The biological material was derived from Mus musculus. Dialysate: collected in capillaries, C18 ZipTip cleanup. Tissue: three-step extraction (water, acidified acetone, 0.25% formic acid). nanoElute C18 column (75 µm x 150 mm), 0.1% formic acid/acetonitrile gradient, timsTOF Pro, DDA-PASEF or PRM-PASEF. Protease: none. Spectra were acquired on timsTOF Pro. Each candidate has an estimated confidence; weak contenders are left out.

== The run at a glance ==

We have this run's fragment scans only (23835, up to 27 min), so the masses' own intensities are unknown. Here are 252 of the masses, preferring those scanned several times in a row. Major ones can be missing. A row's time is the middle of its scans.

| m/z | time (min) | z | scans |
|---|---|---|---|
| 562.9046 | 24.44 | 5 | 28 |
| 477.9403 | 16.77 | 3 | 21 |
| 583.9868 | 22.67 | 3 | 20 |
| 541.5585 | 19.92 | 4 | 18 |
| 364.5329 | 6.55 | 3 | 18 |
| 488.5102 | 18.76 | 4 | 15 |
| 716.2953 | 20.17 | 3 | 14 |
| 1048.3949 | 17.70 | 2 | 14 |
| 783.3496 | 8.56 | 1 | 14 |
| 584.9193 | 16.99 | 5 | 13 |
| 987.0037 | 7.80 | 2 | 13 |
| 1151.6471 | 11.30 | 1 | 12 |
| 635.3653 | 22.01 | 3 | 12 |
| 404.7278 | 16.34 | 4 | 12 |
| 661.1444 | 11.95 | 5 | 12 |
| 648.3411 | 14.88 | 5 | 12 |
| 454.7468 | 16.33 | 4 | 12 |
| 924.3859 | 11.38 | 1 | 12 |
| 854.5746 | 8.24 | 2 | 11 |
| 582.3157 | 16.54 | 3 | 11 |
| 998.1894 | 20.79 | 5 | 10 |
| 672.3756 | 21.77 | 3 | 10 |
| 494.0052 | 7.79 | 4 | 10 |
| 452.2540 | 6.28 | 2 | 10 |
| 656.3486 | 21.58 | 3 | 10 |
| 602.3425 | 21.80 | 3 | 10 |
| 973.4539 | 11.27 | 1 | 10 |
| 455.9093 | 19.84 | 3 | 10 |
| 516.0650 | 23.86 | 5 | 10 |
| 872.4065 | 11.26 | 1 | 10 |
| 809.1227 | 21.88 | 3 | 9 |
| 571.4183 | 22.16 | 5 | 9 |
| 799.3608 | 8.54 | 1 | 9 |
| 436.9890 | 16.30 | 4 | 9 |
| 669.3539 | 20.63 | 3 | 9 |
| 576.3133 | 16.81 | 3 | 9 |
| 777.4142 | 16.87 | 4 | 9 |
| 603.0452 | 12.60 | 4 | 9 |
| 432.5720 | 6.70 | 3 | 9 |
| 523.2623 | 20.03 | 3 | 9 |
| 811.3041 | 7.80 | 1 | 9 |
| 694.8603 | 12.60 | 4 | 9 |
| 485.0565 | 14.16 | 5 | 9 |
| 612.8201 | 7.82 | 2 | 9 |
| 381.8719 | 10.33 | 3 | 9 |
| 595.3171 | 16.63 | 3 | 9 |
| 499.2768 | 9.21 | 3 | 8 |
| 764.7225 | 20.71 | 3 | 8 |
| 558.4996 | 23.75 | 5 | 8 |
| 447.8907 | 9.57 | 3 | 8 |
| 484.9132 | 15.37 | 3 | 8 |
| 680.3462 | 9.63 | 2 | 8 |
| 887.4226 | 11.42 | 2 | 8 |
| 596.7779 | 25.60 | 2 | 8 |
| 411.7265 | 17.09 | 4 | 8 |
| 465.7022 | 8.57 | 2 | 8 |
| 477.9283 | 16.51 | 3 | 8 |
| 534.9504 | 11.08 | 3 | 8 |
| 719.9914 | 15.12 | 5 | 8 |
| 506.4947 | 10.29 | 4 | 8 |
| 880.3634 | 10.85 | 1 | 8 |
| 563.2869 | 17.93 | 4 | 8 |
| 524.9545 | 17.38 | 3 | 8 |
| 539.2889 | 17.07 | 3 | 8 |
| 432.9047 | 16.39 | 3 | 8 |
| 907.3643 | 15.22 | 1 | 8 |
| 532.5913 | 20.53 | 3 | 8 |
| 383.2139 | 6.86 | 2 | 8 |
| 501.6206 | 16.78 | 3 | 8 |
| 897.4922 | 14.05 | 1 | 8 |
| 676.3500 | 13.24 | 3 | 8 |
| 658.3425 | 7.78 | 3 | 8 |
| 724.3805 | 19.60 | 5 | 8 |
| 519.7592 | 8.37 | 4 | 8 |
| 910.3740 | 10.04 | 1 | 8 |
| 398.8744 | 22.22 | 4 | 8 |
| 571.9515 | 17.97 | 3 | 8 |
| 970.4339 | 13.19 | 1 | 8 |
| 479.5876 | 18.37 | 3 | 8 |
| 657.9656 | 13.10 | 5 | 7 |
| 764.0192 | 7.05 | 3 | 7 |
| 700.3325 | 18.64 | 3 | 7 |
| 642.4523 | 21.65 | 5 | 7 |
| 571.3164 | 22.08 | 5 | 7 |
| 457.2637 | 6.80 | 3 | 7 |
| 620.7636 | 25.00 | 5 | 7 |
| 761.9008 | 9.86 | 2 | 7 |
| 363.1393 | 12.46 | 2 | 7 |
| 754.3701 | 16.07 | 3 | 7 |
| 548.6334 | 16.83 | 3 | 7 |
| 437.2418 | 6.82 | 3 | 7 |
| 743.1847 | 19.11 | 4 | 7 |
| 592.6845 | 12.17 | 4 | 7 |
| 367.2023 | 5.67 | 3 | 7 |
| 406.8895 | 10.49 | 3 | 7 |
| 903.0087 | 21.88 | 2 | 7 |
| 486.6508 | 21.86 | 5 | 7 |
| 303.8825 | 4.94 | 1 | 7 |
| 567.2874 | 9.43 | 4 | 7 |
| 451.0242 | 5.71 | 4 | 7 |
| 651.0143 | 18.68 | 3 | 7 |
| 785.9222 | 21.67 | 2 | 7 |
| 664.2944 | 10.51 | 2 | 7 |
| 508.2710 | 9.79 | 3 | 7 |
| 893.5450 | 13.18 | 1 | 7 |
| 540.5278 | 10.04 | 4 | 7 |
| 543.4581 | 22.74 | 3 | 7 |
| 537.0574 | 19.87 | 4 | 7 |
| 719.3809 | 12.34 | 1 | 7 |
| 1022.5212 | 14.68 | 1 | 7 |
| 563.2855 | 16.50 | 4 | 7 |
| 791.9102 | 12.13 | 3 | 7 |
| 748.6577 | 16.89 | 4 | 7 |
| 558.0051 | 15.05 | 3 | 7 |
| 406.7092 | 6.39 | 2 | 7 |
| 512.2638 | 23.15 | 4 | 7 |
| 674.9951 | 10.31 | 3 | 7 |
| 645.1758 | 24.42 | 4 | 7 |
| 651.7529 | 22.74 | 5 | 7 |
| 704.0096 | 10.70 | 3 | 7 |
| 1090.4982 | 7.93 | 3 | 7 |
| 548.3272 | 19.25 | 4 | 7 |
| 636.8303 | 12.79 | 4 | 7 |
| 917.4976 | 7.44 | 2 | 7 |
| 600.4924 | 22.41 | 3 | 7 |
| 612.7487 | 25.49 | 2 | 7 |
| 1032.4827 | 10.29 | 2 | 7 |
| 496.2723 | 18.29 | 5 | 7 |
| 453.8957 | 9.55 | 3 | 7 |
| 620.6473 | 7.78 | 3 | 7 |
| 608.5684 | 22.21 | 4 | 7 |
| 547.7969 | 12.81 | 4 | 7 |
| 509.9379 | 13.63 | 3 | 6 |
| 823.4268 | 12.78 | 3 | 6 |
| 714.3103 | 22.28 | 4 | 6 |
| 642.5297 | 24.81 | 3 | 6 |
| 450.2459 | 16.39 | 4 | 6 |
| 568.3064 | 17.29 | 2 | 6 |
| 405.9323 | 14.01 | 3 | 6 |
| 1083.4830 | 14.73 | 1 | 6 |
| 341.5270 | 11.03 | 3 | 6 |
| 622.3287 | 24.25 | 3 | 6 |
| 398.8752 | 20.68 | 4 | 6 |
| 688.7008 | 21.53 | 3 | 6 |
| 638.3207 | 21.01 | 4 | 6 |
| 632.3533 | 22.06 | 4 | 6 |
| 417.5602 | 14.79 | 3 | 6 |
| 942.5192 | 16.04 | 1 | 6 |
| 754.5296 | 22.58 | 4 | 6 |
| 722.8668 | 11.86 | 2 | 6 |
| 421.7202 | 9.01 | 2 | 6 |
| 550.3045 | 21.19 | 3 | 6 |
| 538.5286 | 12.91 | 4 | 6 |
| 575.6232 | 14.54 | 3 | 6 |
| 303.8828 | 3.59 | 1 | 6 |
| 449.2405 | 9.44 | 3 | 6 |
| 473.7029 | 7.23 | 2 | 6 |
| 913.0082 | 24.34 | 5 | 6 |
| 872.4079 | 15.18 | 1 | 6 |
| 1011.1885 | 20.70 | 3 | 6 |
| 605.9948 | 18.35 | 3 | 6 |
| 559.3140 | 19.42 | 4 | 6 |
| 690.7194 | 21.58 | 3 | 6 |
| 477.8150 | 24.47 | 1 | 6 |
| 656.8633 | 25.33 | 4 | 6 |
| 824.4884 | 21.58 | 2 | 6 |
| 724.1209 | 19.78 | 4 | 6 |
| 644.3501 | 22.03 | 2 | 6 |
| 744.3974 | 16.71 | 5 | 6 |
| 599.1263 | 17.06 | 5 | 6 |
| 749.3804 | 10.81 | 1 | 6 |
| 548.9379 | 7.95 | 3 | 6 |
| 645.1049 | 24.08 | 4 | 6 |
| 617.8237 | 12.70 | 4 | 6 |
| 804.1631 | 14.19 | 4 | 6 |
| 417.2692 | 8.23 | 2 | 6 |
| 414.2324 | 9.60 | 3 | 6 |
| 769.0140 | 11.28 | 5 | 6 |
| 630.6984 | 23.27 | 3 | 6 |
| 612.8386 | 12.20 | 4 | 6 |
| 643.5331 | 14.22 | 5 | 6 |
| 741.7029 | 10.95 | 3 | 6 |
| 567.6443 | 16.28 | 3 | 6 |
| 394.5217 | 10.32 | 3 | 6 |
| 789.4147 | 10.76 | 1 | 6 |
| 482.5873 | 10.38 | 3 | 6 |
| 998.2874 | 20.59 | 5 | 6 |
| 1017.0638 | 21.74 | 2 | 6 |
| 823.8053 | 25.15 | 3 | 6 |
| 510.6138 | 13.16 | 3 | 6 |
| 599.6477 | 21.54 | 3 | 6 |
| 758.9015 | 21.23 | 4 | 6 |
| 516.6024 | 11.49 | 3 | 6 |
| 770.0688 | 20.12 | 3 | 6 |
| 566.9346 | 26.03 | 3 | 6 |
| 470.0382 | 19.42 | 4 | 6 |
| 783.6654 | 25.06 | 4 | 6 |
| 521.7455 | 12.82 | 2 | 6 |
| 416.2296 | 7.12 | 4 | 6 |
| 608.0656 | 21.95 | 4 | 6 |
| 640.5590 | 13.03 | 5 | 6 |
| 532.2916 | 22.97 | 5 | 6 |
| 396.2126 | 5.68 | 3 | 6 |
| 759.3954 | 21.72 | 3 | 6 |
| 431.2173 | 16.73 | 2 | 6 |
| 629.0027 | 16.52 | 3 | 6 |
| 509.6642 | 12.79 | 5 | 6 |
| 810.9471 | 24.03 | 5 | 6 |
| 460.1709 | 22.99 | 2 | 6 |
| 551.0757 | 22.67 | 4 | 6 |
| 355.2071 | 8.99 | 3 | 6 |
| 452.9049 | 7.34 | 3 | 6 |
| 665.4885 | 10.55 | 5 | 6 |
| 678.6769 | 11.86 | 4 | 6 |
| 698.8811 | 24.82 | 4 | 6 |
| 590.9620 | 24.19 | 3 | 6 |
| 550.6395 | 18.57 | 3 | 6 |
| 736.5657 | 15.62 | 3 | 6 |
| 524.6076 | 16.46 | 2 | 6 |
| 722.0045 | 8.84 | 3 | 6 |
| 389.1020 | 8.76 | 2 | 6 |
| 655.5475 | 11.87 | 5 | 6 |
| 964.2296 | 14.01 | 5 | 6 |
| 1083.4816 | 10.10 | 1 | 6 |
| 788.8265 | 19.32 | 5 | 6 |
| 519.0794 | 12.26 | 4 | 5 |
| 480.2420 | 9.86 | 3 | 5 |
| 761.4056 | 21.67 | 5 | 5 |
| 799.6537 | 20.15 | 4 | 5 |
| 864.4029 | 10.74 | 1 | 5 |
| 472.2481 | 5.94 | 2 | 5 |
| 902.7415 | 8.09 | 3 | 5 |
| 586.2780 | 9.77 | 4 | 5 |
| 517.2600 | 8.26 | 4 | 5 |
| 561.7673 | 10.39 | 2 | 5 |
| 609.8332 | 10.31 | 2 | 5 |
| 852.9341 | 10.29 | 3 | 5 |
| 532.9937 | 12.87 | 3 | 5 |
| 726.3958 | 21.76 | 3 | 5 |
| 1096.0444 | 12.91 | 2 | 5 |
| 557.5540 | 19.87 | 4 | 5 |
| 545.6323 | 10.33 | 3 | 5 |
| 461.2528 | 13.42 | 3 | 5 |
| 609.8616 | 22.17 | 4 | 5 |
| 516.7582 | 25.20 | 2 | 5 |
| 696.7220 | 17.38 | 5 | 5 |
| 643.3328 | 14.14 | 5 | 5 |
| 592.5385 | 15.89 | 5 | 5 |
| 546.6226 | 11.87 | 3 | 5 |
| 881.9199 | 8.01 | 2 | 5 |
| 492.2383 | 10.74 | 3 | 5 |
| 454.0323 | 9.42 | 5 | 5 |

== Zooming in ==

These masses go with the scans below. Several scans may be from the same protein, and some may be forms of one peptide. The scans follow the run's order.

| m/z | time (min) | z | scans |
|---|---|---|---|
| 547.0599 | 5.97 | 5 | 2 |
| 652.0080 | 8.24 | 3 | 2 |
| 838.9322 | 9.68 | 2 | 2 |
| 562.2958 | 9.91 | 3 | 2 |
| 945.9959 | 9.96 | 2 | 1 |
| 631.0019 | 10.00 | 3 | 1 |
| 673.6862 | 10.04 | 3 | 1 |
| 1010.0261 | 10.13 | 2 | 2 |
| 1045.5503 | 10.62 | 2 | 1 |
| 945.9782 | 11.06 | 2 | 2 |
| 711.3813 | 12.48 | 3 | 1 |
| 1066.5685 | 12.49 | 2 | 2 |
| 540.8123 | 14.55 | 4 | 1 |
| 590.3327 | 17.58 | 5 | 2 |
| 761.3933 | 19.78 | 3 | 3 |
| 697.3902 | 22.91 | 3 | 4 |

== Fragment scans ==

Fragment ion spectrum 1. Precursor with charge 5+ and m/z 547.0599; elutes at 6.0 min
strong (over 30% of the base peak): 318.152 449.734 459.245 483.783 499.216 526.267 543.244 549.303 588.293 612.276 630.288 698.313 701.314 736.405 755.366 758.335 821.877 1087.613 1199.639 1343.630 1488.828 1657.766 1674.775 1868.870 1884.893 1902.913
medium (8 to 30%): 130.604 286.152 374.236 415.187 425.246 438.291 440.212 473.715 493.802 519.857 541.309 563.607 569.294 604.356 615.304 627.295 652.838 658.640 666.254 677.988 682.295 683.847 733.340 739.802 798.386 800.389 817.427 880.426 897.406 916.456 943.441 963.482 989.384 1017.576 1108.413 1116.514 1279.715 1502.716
Matched peaks: no assignments
Plausible peptides: no reliable match

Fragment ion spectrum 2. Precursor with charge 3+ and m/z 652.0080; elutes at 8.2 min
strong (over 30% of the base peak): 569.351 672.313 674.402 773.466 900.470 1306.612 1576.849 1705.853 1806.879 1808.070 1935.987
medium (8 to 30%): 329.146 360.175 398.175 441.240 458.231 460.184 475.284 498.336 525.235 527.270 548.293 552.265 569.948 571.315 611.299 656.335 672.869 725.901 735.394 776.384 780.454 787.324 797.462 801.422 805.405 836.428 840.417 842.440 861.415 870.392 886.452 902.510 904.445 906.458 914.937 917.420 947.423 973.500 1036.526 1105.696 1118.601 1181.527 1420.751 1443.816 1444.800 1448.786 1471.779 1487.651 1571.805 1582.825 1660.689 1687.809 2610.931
Matched peaks: 1576.849 (y14); 1118.601 (y10); 1448.786 (y13); 475.284 (y4); 1181.527 (b10)
Plausible peptides:
1) FTEQTTKSEEVAKKQLS, fairly confident
Source protein: Stromal membrane-associated protein 1 (Smap1, Q91VZ6)

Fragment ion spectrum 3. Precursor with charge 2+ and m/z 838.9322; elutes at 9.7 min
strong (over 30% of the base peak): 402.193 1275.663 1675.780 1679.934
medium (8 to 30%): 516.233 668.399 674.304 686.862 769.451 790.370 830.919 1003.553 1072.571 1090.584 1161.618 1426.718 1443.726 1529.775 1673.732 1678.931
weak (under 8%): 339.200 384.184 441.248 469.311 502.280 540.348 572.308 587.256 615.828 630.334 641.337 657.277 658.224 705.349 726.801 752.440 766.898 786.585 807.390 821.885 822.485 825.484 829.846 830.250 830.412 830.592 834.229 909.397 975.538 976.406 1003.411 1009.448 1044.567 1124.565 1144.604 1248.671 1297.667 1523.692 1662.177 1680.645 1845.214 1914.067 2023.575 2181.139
Matched peaks: 1275.663 (b12); 402.193 (y4); 1003.553 (b9); 1161.618 (b11); 769.451 (b7); 686.862 (b13(2+)); 1072.571 (b10-18); 668.399 (b6); 830.919 (p-17(2+) iso1); 516.233 (y5); 674.304 (y7); 1426.718 (b14-17); 1090.584 (b10); 540.348 (b5); 572.308 (b11-18(2+)); 1009.448 (y10); 830.412 (p-17(2+)); 822.485 (b8-18); 384.184 (y4-18); 1144.604 (b11-17); 469.311 (b4); 502.280 (b9(2+)); 657.277 (y7-17)
Plausible peptides:
1) KVIQAQTAYSANPASQ, confident
Source protein: Syntenin-1 (Sdcbp, O08992)

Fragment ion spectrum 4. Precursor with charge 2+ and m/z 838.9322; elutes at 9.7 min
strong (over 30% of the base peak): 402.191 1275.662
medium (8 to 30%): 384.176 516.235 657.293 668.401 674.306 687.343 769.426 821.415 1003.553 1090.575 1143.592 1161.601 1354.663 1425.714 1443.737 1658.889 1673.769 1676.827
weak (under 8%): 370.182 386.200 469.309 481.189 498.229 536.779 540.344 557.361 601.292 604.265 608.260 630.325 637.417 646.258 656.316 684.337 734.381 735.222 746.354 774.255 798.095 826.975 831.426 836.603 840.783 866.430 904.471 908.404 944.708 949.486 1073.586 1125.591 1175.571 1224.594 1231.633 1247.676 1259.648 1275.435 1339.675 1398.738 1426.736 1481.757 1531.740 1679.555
Same precursor as scan 3 and at about the same time. Shared peaks include scan 3's b6, b9, b10, b11, b12, y4, y5 and y7.
Matched peaks: 1275.662 (b12); 402.191 (y4); 1003.553 (b9); 1161.601 (b11); 674.306 (y7); 1090.575 (b10); 1143.592 (b11-18); 1443.737 (b14); 1425.714 (b14-18); 668.401 (b6); 516.235 (y5); 384.176 (y4-18); 1426.736 (b14-17); 540.344 (b5); 1531.740 (y15-17); 908.404 (y9); 469.309 (b4); 536.779 (b10-18(2+)); 498.229 (y5-18)
Plausible peptides:
1) KVIQAQTAYSANPASQ, confident
Source protein: Syntenin-1 (Sdcbp, O08992)

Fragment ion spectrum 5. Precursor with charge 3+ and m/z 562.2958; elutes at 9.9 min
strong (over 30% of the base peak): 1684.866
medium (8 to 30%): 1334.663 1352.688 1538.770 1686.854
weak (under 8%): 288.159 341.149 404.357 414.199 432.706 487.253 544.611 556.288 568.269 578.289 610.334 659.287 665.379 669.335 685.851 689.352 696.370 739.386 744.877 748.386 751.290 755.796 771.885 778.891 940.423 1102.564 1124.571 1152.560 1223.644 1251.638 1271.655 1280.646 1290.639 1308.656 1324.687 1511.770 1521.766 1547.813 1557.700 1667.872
Matched peaks: 1684.866 (p); 1352.688 (b11); 1538.770 (b12); 1334.663 (b11-18); 1251.638 (b10); 1124.571 (a9); 1223.644 (a10); 1324.687 (a11); 1152.560 (b9); 568.269 (b9-17(2+)); 1521.766 (b12-17); 665.379 (b5-18); 1271.655 (y10); 556.288 (p-18(3+))
Plausible peptides:
1) QRELRPNEEVTWK, fairly confident
Source protein: NADH dehydrogenase [ubiquinone] 1 beta subcomplex subunit 1 (Ndufb1, P0DN34)

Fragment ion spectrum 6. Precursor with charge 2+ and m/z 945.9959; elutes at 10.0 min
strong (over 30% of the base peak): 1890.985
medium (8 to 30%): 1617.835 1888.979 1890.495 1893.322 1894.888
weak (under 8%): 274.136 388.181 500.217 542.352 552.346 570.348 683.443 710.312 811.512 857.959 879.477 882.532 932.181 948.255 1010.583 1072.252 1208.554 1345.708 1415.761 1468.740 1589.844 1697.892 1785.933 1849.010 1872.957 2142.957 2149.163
Matched peaks: 1890.985 (p); 1617.835 (b15); 1785.933 (b17); 811.512 (b7); 1010.583 (b9); 570.348 (b5); 683.443 (b6); 1589.844 (a15); 857.959 (b16(2+)); 274.136 (y3); 552.346 (b5-18); 1697.892 (b16-17); 388.181 (y4); 882.532 (b8); 1208.554 (y12); 1415.761 (b13-17)
Plausible peptides:
1) KVDKVIQAQTAYSANPAS, fairly confident
Source protein: Syntenin-1 (Sdcbp, O08992)

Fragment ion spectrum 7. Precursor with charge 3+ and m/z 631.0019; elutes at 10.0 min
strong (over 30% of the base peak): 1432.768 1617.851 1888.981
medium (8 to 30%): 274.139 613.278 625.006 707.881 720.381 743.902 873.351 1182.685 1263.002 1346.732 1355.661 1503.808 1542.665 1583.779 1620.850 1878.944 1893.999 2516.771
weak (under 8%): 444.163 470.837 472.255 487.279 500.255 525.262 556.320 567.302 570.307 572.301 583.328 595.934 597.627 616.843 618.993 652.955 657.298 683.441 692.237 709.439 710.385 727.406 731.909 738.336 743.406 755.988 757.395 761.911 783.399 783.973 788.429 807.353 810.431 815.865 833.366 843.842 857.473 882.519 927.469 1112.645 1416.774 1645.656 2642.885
The same neutral mass as scan 6, in a different charge state and at about the same time. Shared peaks include scan 6's b6, b15 and y3.
Matched peaks: 1617.851 (b15); 1432.768 (b13); 1182.685 (b11); 1503.808 (b14); 274.139 (y3); 707.881 (b13-18(2+)); 743.902 (b14-17(2+)); 583.328 (b11-17(2+)); 556.320 (b10(2+)); 743.406 (b14-18(2+)); 683.441 (b6)
Plausible peptides:
1) KVDKVIQAQTAYSANPAS, fairly confident
Source protein: Syntenin-1 (Sdcbp, O08992)

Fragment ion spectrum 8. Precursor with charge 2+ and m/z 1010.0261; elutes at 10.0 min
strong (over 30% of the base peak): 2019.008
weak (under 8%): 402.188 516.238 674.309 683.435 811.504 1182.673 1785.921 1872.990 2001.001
Compared with scan 7, this peptide measures about 128.05 Da heavier. The peaks in common include that scan's b6 and b11. Moved by the same mass: scan 7's y3 to 402.188 (y4 here).
Matched peaks: 402.188 (y4); 1785.921 (b17); 1872.990 (b18); 674.309 (y7); 811.504 (b7); 683.435 (b6); 516.238 (y5); 1182.673 (b11)
Plausible peptides:
1) KVDKVIQAQTAYSANPASQ, fairly confident
Source protein: Syntenin-1 (Sdcbp, O08992)

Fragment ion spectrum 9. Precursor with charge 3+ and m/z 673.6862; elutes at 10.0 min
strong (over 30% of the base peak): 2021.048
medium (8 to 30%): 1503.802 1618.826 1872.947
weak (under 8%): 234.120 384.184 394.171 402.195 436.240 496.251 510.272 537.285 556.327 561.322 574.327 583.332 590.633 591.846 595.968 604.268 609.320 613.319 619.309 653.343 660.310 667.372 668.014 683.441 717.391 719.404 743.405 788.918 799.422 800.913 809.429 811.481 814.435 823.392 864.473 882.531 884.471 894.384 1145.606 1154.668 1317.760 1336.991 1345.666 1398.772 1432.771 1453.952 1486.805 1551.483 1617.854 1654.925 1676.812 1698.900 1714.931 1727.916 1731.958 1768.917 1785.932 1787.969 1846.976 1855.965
The same neutral mass as scan 8, in a different charge state and at about the same time. The peaks in common include that scan's b6, b17 and y4.
Matched peaks: 1503.802 (b14); 1872.947 (b18); 1785.932 (b17); 1432.771 (b13); 402.195 (y4); 809.429 (b15(2+)); 1617.854 (b15); 591.846 (b11(2+)); 1768.917 (b17-17); 882.531 (b8); 1714.931 (b16); 668.014 (p-17(3+)); 1855.965 (b18-17); 384.184 (y4-18); 743.405 (b14-18(2+)); 884.471 (b17-18(2+)); 583.332 (b11-17(2+)); 683.441 (b6); 800.913 (b15-17(2+)); 1486.805 (b14-17); 556.327 (b10(2+))
Plausible peptides:
1) KVDKVIQAQTAYSANPASQ, confident
Source protein: Syntenin-1 (Sdcbp, O08992)

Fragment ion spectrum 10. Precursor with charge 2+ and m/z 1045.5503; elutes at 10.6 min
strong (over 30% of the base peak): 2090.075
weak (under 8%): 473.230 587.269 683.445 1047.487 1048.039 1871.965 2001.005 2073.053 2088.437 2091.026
Matched peaks: 2090.075 (p); 2001.005 (b19); 473.230 (y5); 683.445 (b6); 587.269 (y6)
Plausible peptides:
1) KVDKVIQAQTAYSANPASQA, tentative
Source protein: Syntenin-1 (Sdcbp, O08992), if the peptide is right

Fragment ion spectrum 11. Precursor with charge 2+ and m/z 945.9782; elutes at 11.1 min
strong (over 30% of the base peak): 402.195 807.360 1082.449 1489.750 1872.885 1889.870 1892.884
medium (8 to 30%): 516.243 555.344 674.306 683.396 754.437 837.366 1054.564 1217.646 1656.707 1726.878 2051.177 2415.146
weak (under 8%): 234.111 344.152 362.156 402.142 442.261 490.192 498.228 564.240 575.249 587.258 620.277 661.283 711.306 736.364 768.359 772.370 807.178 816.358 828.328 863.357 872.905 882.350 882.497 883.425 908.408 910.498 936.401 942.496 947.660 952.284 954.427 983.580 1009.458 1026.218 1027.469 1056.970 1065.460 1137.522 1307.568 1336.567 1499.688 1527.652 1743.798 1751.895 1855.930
Compared with scan 9, the neutral mass is about 128.09 Da lighter. Shared peaks include that scan's y4. Shifted by that mass: scan 9's b6 to 555.344 (b5 here), b8 to 754.437 (b7 here), b15 to 1489.750 (b14 here).
Matched peaks: 402.195 (y4); 1489.750 (b14); 1726.878 (b17-18); 674.306 (y7); 837.366 (y8); 1217.646 (b11); 555.344 (b5); 754.437 (b7); 683.396 (b6); 516.243 (y5); 1054.564 (b10); 1009.458 (y10); 908.408 (y9); 736.364 (b14-18(2+)); 882.497 (b8); 442.261 (b4); 234.111 (y2); 498.228 (y5-18); 1137.522 (y11)
Plausible peptides:
1) VDKVIQAQTAYSANPASQ, confident
Source protein: Syntenin-1 (Sdcbp, O08992)

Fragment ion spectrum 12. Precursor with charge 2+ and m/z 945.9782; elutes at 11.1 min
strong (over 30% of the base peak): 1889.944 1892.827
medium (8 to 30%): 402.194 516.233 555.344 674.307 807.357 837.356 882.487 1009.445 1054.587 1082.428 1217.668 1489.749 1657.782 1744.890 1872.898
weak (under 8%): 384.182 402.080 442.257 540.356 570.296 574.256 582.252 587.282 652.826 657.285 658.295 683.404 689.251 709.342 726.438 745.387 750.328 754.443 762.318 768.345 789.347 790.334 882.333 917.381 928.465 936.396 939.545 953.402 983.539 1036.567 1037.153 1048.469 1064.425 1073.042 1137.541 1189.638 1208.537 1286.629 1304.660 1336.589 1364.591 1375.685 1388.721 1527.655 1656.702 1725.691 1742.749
Same precursor as scan 11 and at about the same time. The peaks in common include that scan's b10, b11, b14, y4, y5, y7, y8 and y10.
Matched peaks: 402.194 (y4); 1489.749 (b14); 516.233 (y5); 837.356 (y8); 882.487 (b8); 1054.587 (b10); 1217.668 (b11); 674.307 (y7); 555.344 (b5); 1744.890 (b17); 1009.445 (y10); 983.539 (b9); 754.443 (b7); 1336.589 (y13); 1375.685 (b13); 442.257 (b4); 683.404 (b6); 745.387 (b14(2+)); 1189.638 (a11); 1208.537 (y12); 1036.567 (b10-18); 587.282 (y6); 652.826 (b12(2+)); 384.182 (y4-18); 657.285 (y7-17); 1304.660 (b12); 726.438 (a7)
Plausible peptides:
1) VDKVIQAQTAYSANPASQ, confident
Source protein: Syntenin-1 (Sdcbp, O08992)

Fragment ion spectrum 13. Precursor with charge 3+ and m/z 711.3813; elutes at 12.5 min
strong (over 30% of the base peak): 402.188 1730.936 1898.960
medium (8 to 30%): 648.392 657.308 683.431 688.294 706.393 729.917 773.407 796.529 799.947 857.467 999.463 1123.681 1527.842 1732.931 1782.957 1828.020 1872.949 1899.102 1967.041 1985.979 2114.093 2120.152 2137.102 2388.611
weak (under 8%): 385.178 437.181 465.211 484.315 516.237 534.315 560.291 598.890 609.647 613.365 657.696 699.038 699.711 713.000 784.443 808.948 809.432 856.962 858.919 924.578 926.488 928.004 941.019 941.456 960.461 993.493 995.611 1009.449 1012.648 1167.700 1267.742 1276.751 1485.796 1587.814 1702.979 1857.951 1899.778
Compared with scan 8, this peptide measures about 113.08 Da heavier. Recurring here: that scan's y5. Shifted by that mass: scan 8's b6 to 796.529 (b7 here), b7 to 924.578 (b8 here).
Matched peaks: 1730.936 (b16); 1828.020 (b17); 1527.842 (b14-18); 1123.681 (b10); 799.947 (b15-18(2+)); 1872.949 (y18-18); 648.392 (b12(2+)); 729.917 (b13(2+)); 857.467 (b16-17(2+)); 796.529 (b7); 924.578 (b8); 995.611 (b9); 808.948 (b15(2+)); 941.019 (b18-18(2+)); 856.962 (b16-18(2+)); 516.237 (y5); 385.178 (y4-17); 1009.449 (y10)
Plausible peptides:
1) LKVDKVIQAQTAYSANPASQ, fairly confident
Source protein: Syntenin-1 (Sdcbp, O08992)

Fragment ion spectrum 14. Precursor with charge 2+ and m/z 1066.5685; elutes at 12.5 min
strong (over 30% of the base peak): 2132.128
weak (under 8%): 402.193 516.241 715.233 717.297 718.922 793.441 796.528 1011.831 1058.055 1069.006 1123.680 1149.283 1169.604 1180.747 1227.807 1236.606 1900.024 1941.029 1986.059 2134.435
Same neutral mass as scan 13, in a different charge state and at about the same time. The peaks in common include that scan's b7, b10 and y5.
Matched peaks: 2132.128 (p); 796.528 (b7); 402.193 (y4); 1986.059 (b19); 1058.055 (p-17(2+)); 1123.680 (b10); 516.241 (y5)
Plausible peptides:
1) LKVDKVIQAQTAYSANPASQ, fairly confident
Source protein: Syntenin-1 (Sdcbp, O08992)

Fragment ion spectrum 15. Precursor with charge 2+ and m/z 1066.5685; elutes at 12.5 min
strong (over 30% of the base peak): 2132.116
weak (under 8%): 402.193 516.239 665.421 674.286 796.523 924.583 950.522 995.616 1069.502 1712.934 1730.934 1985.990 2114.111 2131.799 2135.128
Same precursor as scan 14 and at about the same time. The peaks in common include that scan's b7, y4 and y5.
Matched peaks: 2132.116 (p); 402.193 (y4); 516.239 (y5); 924.583 (b8); 796.523 (b7); 1730.934 (b16); 995.616 (b9); 1712.934 (b16-18)
Plausible peptides:
1) LKVDKVIQAQTAYSANPASQ, fairly confident
Source protein: Syntenin-1 (Sdcbp, O08992)

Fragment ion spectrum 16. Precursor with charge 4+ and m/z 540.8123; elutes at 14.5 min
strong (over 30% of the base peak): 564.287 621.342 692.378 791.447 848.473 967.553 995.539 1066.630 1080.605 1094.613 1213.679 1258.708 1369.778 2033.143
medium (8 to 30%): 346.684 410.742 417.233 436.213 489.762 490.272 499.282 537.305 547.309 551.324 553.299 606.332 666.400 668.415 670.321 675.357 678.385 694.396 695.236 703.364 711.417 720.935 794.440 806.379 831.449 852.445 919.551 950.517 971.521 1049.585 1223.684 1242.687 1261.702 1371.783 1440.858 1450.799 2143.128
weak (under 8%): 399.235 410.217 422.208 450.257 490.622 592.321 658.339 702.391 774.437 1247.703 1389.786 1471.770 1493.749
Matched peaks: 1369.778 (b11); 692.378 (y5); 1094.613 (b9); 1080.605 (p(2+)); 1066.630 (y8); 564.287 (y4); 995.539 (b8); 848.473 (b7); 967.553 (a8); 791.447 (y6); 621.342 (b10(2+)); 831.449 (b7-17); 694.396 (b6-17); 1049.585 (y8-17); 489.762 (b8-17(2+)); 1223.684 (b10-18); 919.551 (y7); 675.357 (y5-17); 711.417 (b6); 774.437 (y6-17)
Plausible peptides:
1) [+42.0106]-ATRRALHFVFKVKNRFQ, confident
Source protein: Glyoxalase domain-containing protein 4 (Glod4, Q9CPV4)

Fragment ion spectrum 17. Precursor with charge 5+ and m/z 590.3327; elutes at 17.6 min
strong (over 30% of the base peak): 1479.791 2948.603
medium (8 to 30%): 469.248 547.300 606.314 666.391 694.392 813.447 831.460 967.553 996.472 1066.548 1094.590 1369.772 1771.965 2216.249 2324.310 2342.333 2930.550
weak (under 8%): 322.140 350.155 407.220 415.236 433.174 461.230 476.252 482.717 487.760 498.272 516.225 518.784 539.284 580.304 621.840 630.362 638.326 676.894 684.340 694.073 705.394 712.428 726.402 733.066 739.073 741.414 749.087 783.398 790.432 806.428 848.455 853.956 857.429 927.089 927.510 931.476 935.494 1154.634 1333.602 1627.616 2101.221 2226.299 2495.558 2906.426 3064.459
Matched peaks: 1479.791 (y11); 1369.772 (b11); 469.248 (y3); 2324.310 (b19-18); 606.314 (y4); 831.460 (b7-17); 694.392 (b6-17); 2342.333 (b19); 705.394 (y5); 806.428 (y6); 498.272 (b8(2+)); 927.510 (y14(2+)); 676.894 (b11-17(2+)); 476.252 (int(FQTV))
Plausible peptides:
1) [+42.0106]-ATRRALHFVFKVKNRFQTVHFFR, fairly confident
Source protein: Glyoxalase domain-containing protein 4 (Glod4, Q9CPV4)

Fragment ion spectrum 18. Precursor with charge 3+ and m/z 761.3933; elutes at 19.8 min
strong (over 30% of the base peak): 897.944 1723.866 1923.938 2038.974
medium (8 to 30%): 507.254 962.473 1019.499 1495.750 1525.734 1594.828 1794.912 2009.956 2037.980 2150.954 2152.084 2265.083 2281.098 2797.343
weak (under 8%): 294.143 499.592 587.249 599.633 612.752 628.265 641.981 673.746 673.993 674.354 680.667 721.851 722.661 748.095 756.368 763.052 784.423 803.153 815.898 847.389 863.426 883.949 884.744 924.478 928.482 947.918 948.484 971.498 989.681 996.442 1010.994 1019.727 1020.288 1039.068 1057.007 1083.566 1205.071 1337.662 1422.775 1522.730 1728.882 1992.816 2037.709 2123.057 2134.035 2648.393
Matched peaks: 1923.938 (b16); 1723.866 (b14); 897.944 (b15(2+)); 1019.499 (b17(2+)); 1594.828 (b13); 1495.750 (b12); 2037.980 (b17); 962.473 (b16(2+)); 507.254 (b7(2+)); 1794.912 (b15); 1010.994 (b17-17(2+)); 2134.035 (b18-17); 1337.662 (b10); 948.484 (y16(2+))
Plausible peptides:
1) [+42.0106]-TSRRWFHPNITGVEAENLL, confident
Source protein: Tyrosine-protein phosphatase non-receptor type 11 (Ptpn11, P35235)

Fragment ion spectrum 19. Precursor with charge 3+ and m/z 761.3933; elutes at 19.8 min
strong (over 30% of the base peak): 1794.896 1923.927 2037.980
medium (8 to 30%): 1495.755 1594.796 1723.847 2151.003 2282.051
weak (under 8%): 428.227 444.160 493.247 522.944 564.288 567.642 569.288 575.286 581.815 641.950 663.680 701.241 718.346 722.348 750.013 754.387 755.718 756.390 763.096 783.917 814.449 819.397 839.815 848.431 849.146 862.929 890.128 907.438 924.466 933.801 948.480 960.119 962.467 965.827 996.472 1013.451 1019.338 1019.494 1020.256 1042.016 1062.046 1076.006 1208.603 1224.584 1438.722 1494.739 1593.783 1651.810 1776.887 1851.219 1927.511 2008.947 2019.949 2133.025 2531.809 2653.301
The same precursor as scan 18 and at about the same time. The peaks in common include that scan's b13, b14, b15, b16, b16(2+), b17, b17(2+) and y16(2+).
Matched peaks: 2037.980 (b17); 1923.927 (b16); 1794.896 (b15); 1723.847 (b14); 1495.755 (b12); 1594.796 (b13); 1019.494 (b17(2+)); 962.467 (b16(2+)); 2019.949 (b17-18); 1438.722 (b11); 755.718 (p-17(3+)); 948.480 (y16(2+)); 1224.584 (b9); 2133.025 (b18-18); 1776.887 (b15-18); 996.472 (b7-17)
Plausible peptides:
1) [+42.0106]-TSRRWFHPNITGVEAENLL, confident
Source protein: Tyrosine-protein phosphatase non-receptor type 11 (Ptpn11, P35235)

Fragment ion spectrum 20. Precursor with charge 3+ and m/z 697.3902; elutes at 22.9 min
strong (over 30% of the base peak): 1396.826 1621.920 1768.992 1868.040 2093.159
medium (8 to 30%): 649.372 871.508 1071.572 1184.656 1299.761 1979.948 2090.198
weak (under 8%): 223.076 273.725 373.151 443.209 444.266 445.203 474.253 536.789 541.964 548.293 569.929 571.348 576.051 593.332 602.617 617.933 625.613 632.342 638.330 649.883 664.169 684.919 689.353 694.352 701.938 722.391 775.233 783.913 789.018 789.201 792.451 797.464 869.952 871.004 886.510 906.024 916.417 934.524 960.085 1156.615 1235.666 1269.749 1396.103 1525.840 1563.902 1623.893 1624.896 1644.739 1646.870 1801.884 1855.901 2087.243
Matched peaks: 1768.992 (b15); 1868.040 (b16); 1621.920 (b14); 1396.826 (b11); 1184.656 (b9); 1071.572 (b8); 649.372 (b5); 934.524 (b7); 694.352 (y7); 632.342 (b5-17)
Plausible peptides:
1) LLREHWVHILVPAGFVFG, fairly confident
Source protein: NADH dehydrogenase [ubiquinone] 1 beta subcomplex subunit 1 (Ndufb1, P0DN34)

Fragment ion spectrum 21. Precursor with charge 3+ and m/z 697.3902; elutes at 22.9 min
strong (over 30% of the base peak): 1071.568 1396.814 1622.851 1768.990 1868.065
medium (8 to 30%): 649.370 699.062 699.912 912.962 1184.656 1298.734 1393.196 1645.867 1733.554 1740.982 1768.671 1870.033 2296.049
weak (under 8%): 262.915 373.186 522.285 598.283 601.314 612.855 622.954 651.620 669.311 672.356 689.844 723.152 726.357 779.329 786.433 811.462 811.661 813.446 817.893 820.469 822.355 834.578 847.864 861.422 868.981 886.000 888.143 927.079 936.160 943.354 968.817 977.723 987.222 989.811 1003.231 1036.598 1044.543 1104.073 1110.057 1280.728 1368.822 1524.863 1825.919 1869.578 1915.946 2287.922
The same precursor as scan 20 and at about the same time. The peaks in common include scan 20's b5, b8, b9, b11, b15 and b16.
Matched peaks: 1768.990 (b15); 1868.065 (b16); 1396.814 (b11); 1071.568 (b8); 1184.656 (b9); 1740.982 (a15); 649.370 (b5); 1368.822 (a11); 811.462 (b14(2+)); 373.186 (int(PAGF)); 1280.728 (b10-17)
Plausible peptides:
1) LLREHWVHILVPAGFVFG, fairly confident
Source protein: NADH dehydrogenase [ubiquinone] 1 beta subcomplex subunit 1 (Ndufb1, P0DN34)

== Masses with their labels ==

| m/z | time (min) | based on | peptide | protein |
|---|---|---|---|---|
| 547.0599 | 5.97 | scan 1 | unknown | - |
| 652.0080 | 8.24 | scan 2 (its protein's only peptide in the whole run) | FTEQTTKSEEVAKKQLS | Smap1 (rests on one peptide) |
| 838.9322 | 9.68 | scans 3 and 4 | KVIQAQTAYSANPASQ | Sdcbp |
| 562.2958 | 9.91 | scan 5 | QRELRPNEEVTWK | Ndufb1 |
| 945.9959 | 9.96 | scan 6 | KVDKVIQAQTAYSANPAS | Sdcbp |
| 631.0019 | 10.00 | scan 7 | KVDKVIQAQTAYSANPAS | Sdcbp |
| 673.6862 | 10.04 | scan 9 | KVDKVIQAQTAYSANPASQ | Sdcbp |
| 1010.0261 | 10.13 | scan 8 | KVDKVIQAQTAYSANPASQ | Sdcbp |
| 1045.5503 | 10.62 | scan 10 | KVDKVIQAQTAYSANPASQA (uncertain) | Sdcbp, if the peptide is right |
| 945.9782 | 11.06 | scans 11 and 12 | VDKVIQAQTAYSANPASQ | Sdcbp |
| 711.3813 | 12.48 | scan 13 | LKVDKVIQAQTAYSANPASQ | Sdcbp |
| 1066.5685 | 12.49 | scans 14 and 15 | LKVDKVIQAQTAYSANPASQ | Sdcbp |
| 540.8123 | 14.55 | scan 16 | [+42.0106]-ATRRALHFVFKVKNRFQ | Glod4 |
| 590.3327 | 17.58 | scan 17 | [+42.0106]-ATRRALHFVFKVKNRFQTVHFFR | Glod4 |
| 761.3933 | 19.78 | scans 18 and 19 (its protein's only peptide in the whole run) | [+42.0106]-TSRRWFHPNITGVEAENLL | Ptpn11 (rests on one peptide) |
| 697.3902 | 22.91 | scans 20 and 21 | LLREHWVHILVPAGFVFG | Ndufb1 |

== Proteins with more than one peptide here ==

- Scans 3, 4, 6, 7, 8, 9, 11, 12, 13, 14 and 15: 5 peptides of Syntenin-1 (Sdcbp, O08992). These scans cover residues 10-29 of its 299 residues. Scan 10 may belong here too.
- Scans 5, 20 and 21: 2 peptides of NADH dehydrogenase [ubiquinone] 1 beta subcomplex subunit 1 (Ndufb1, P0DN34). These scans cover residues 6-23 and 45-57 of its 57 residues.
- Scans 16 and 17: 2 peptides of Glyoxalase domain-containing protein 4 (Glod4, Q9CPV4). These scans cover residues 2-24 of its 298 residues.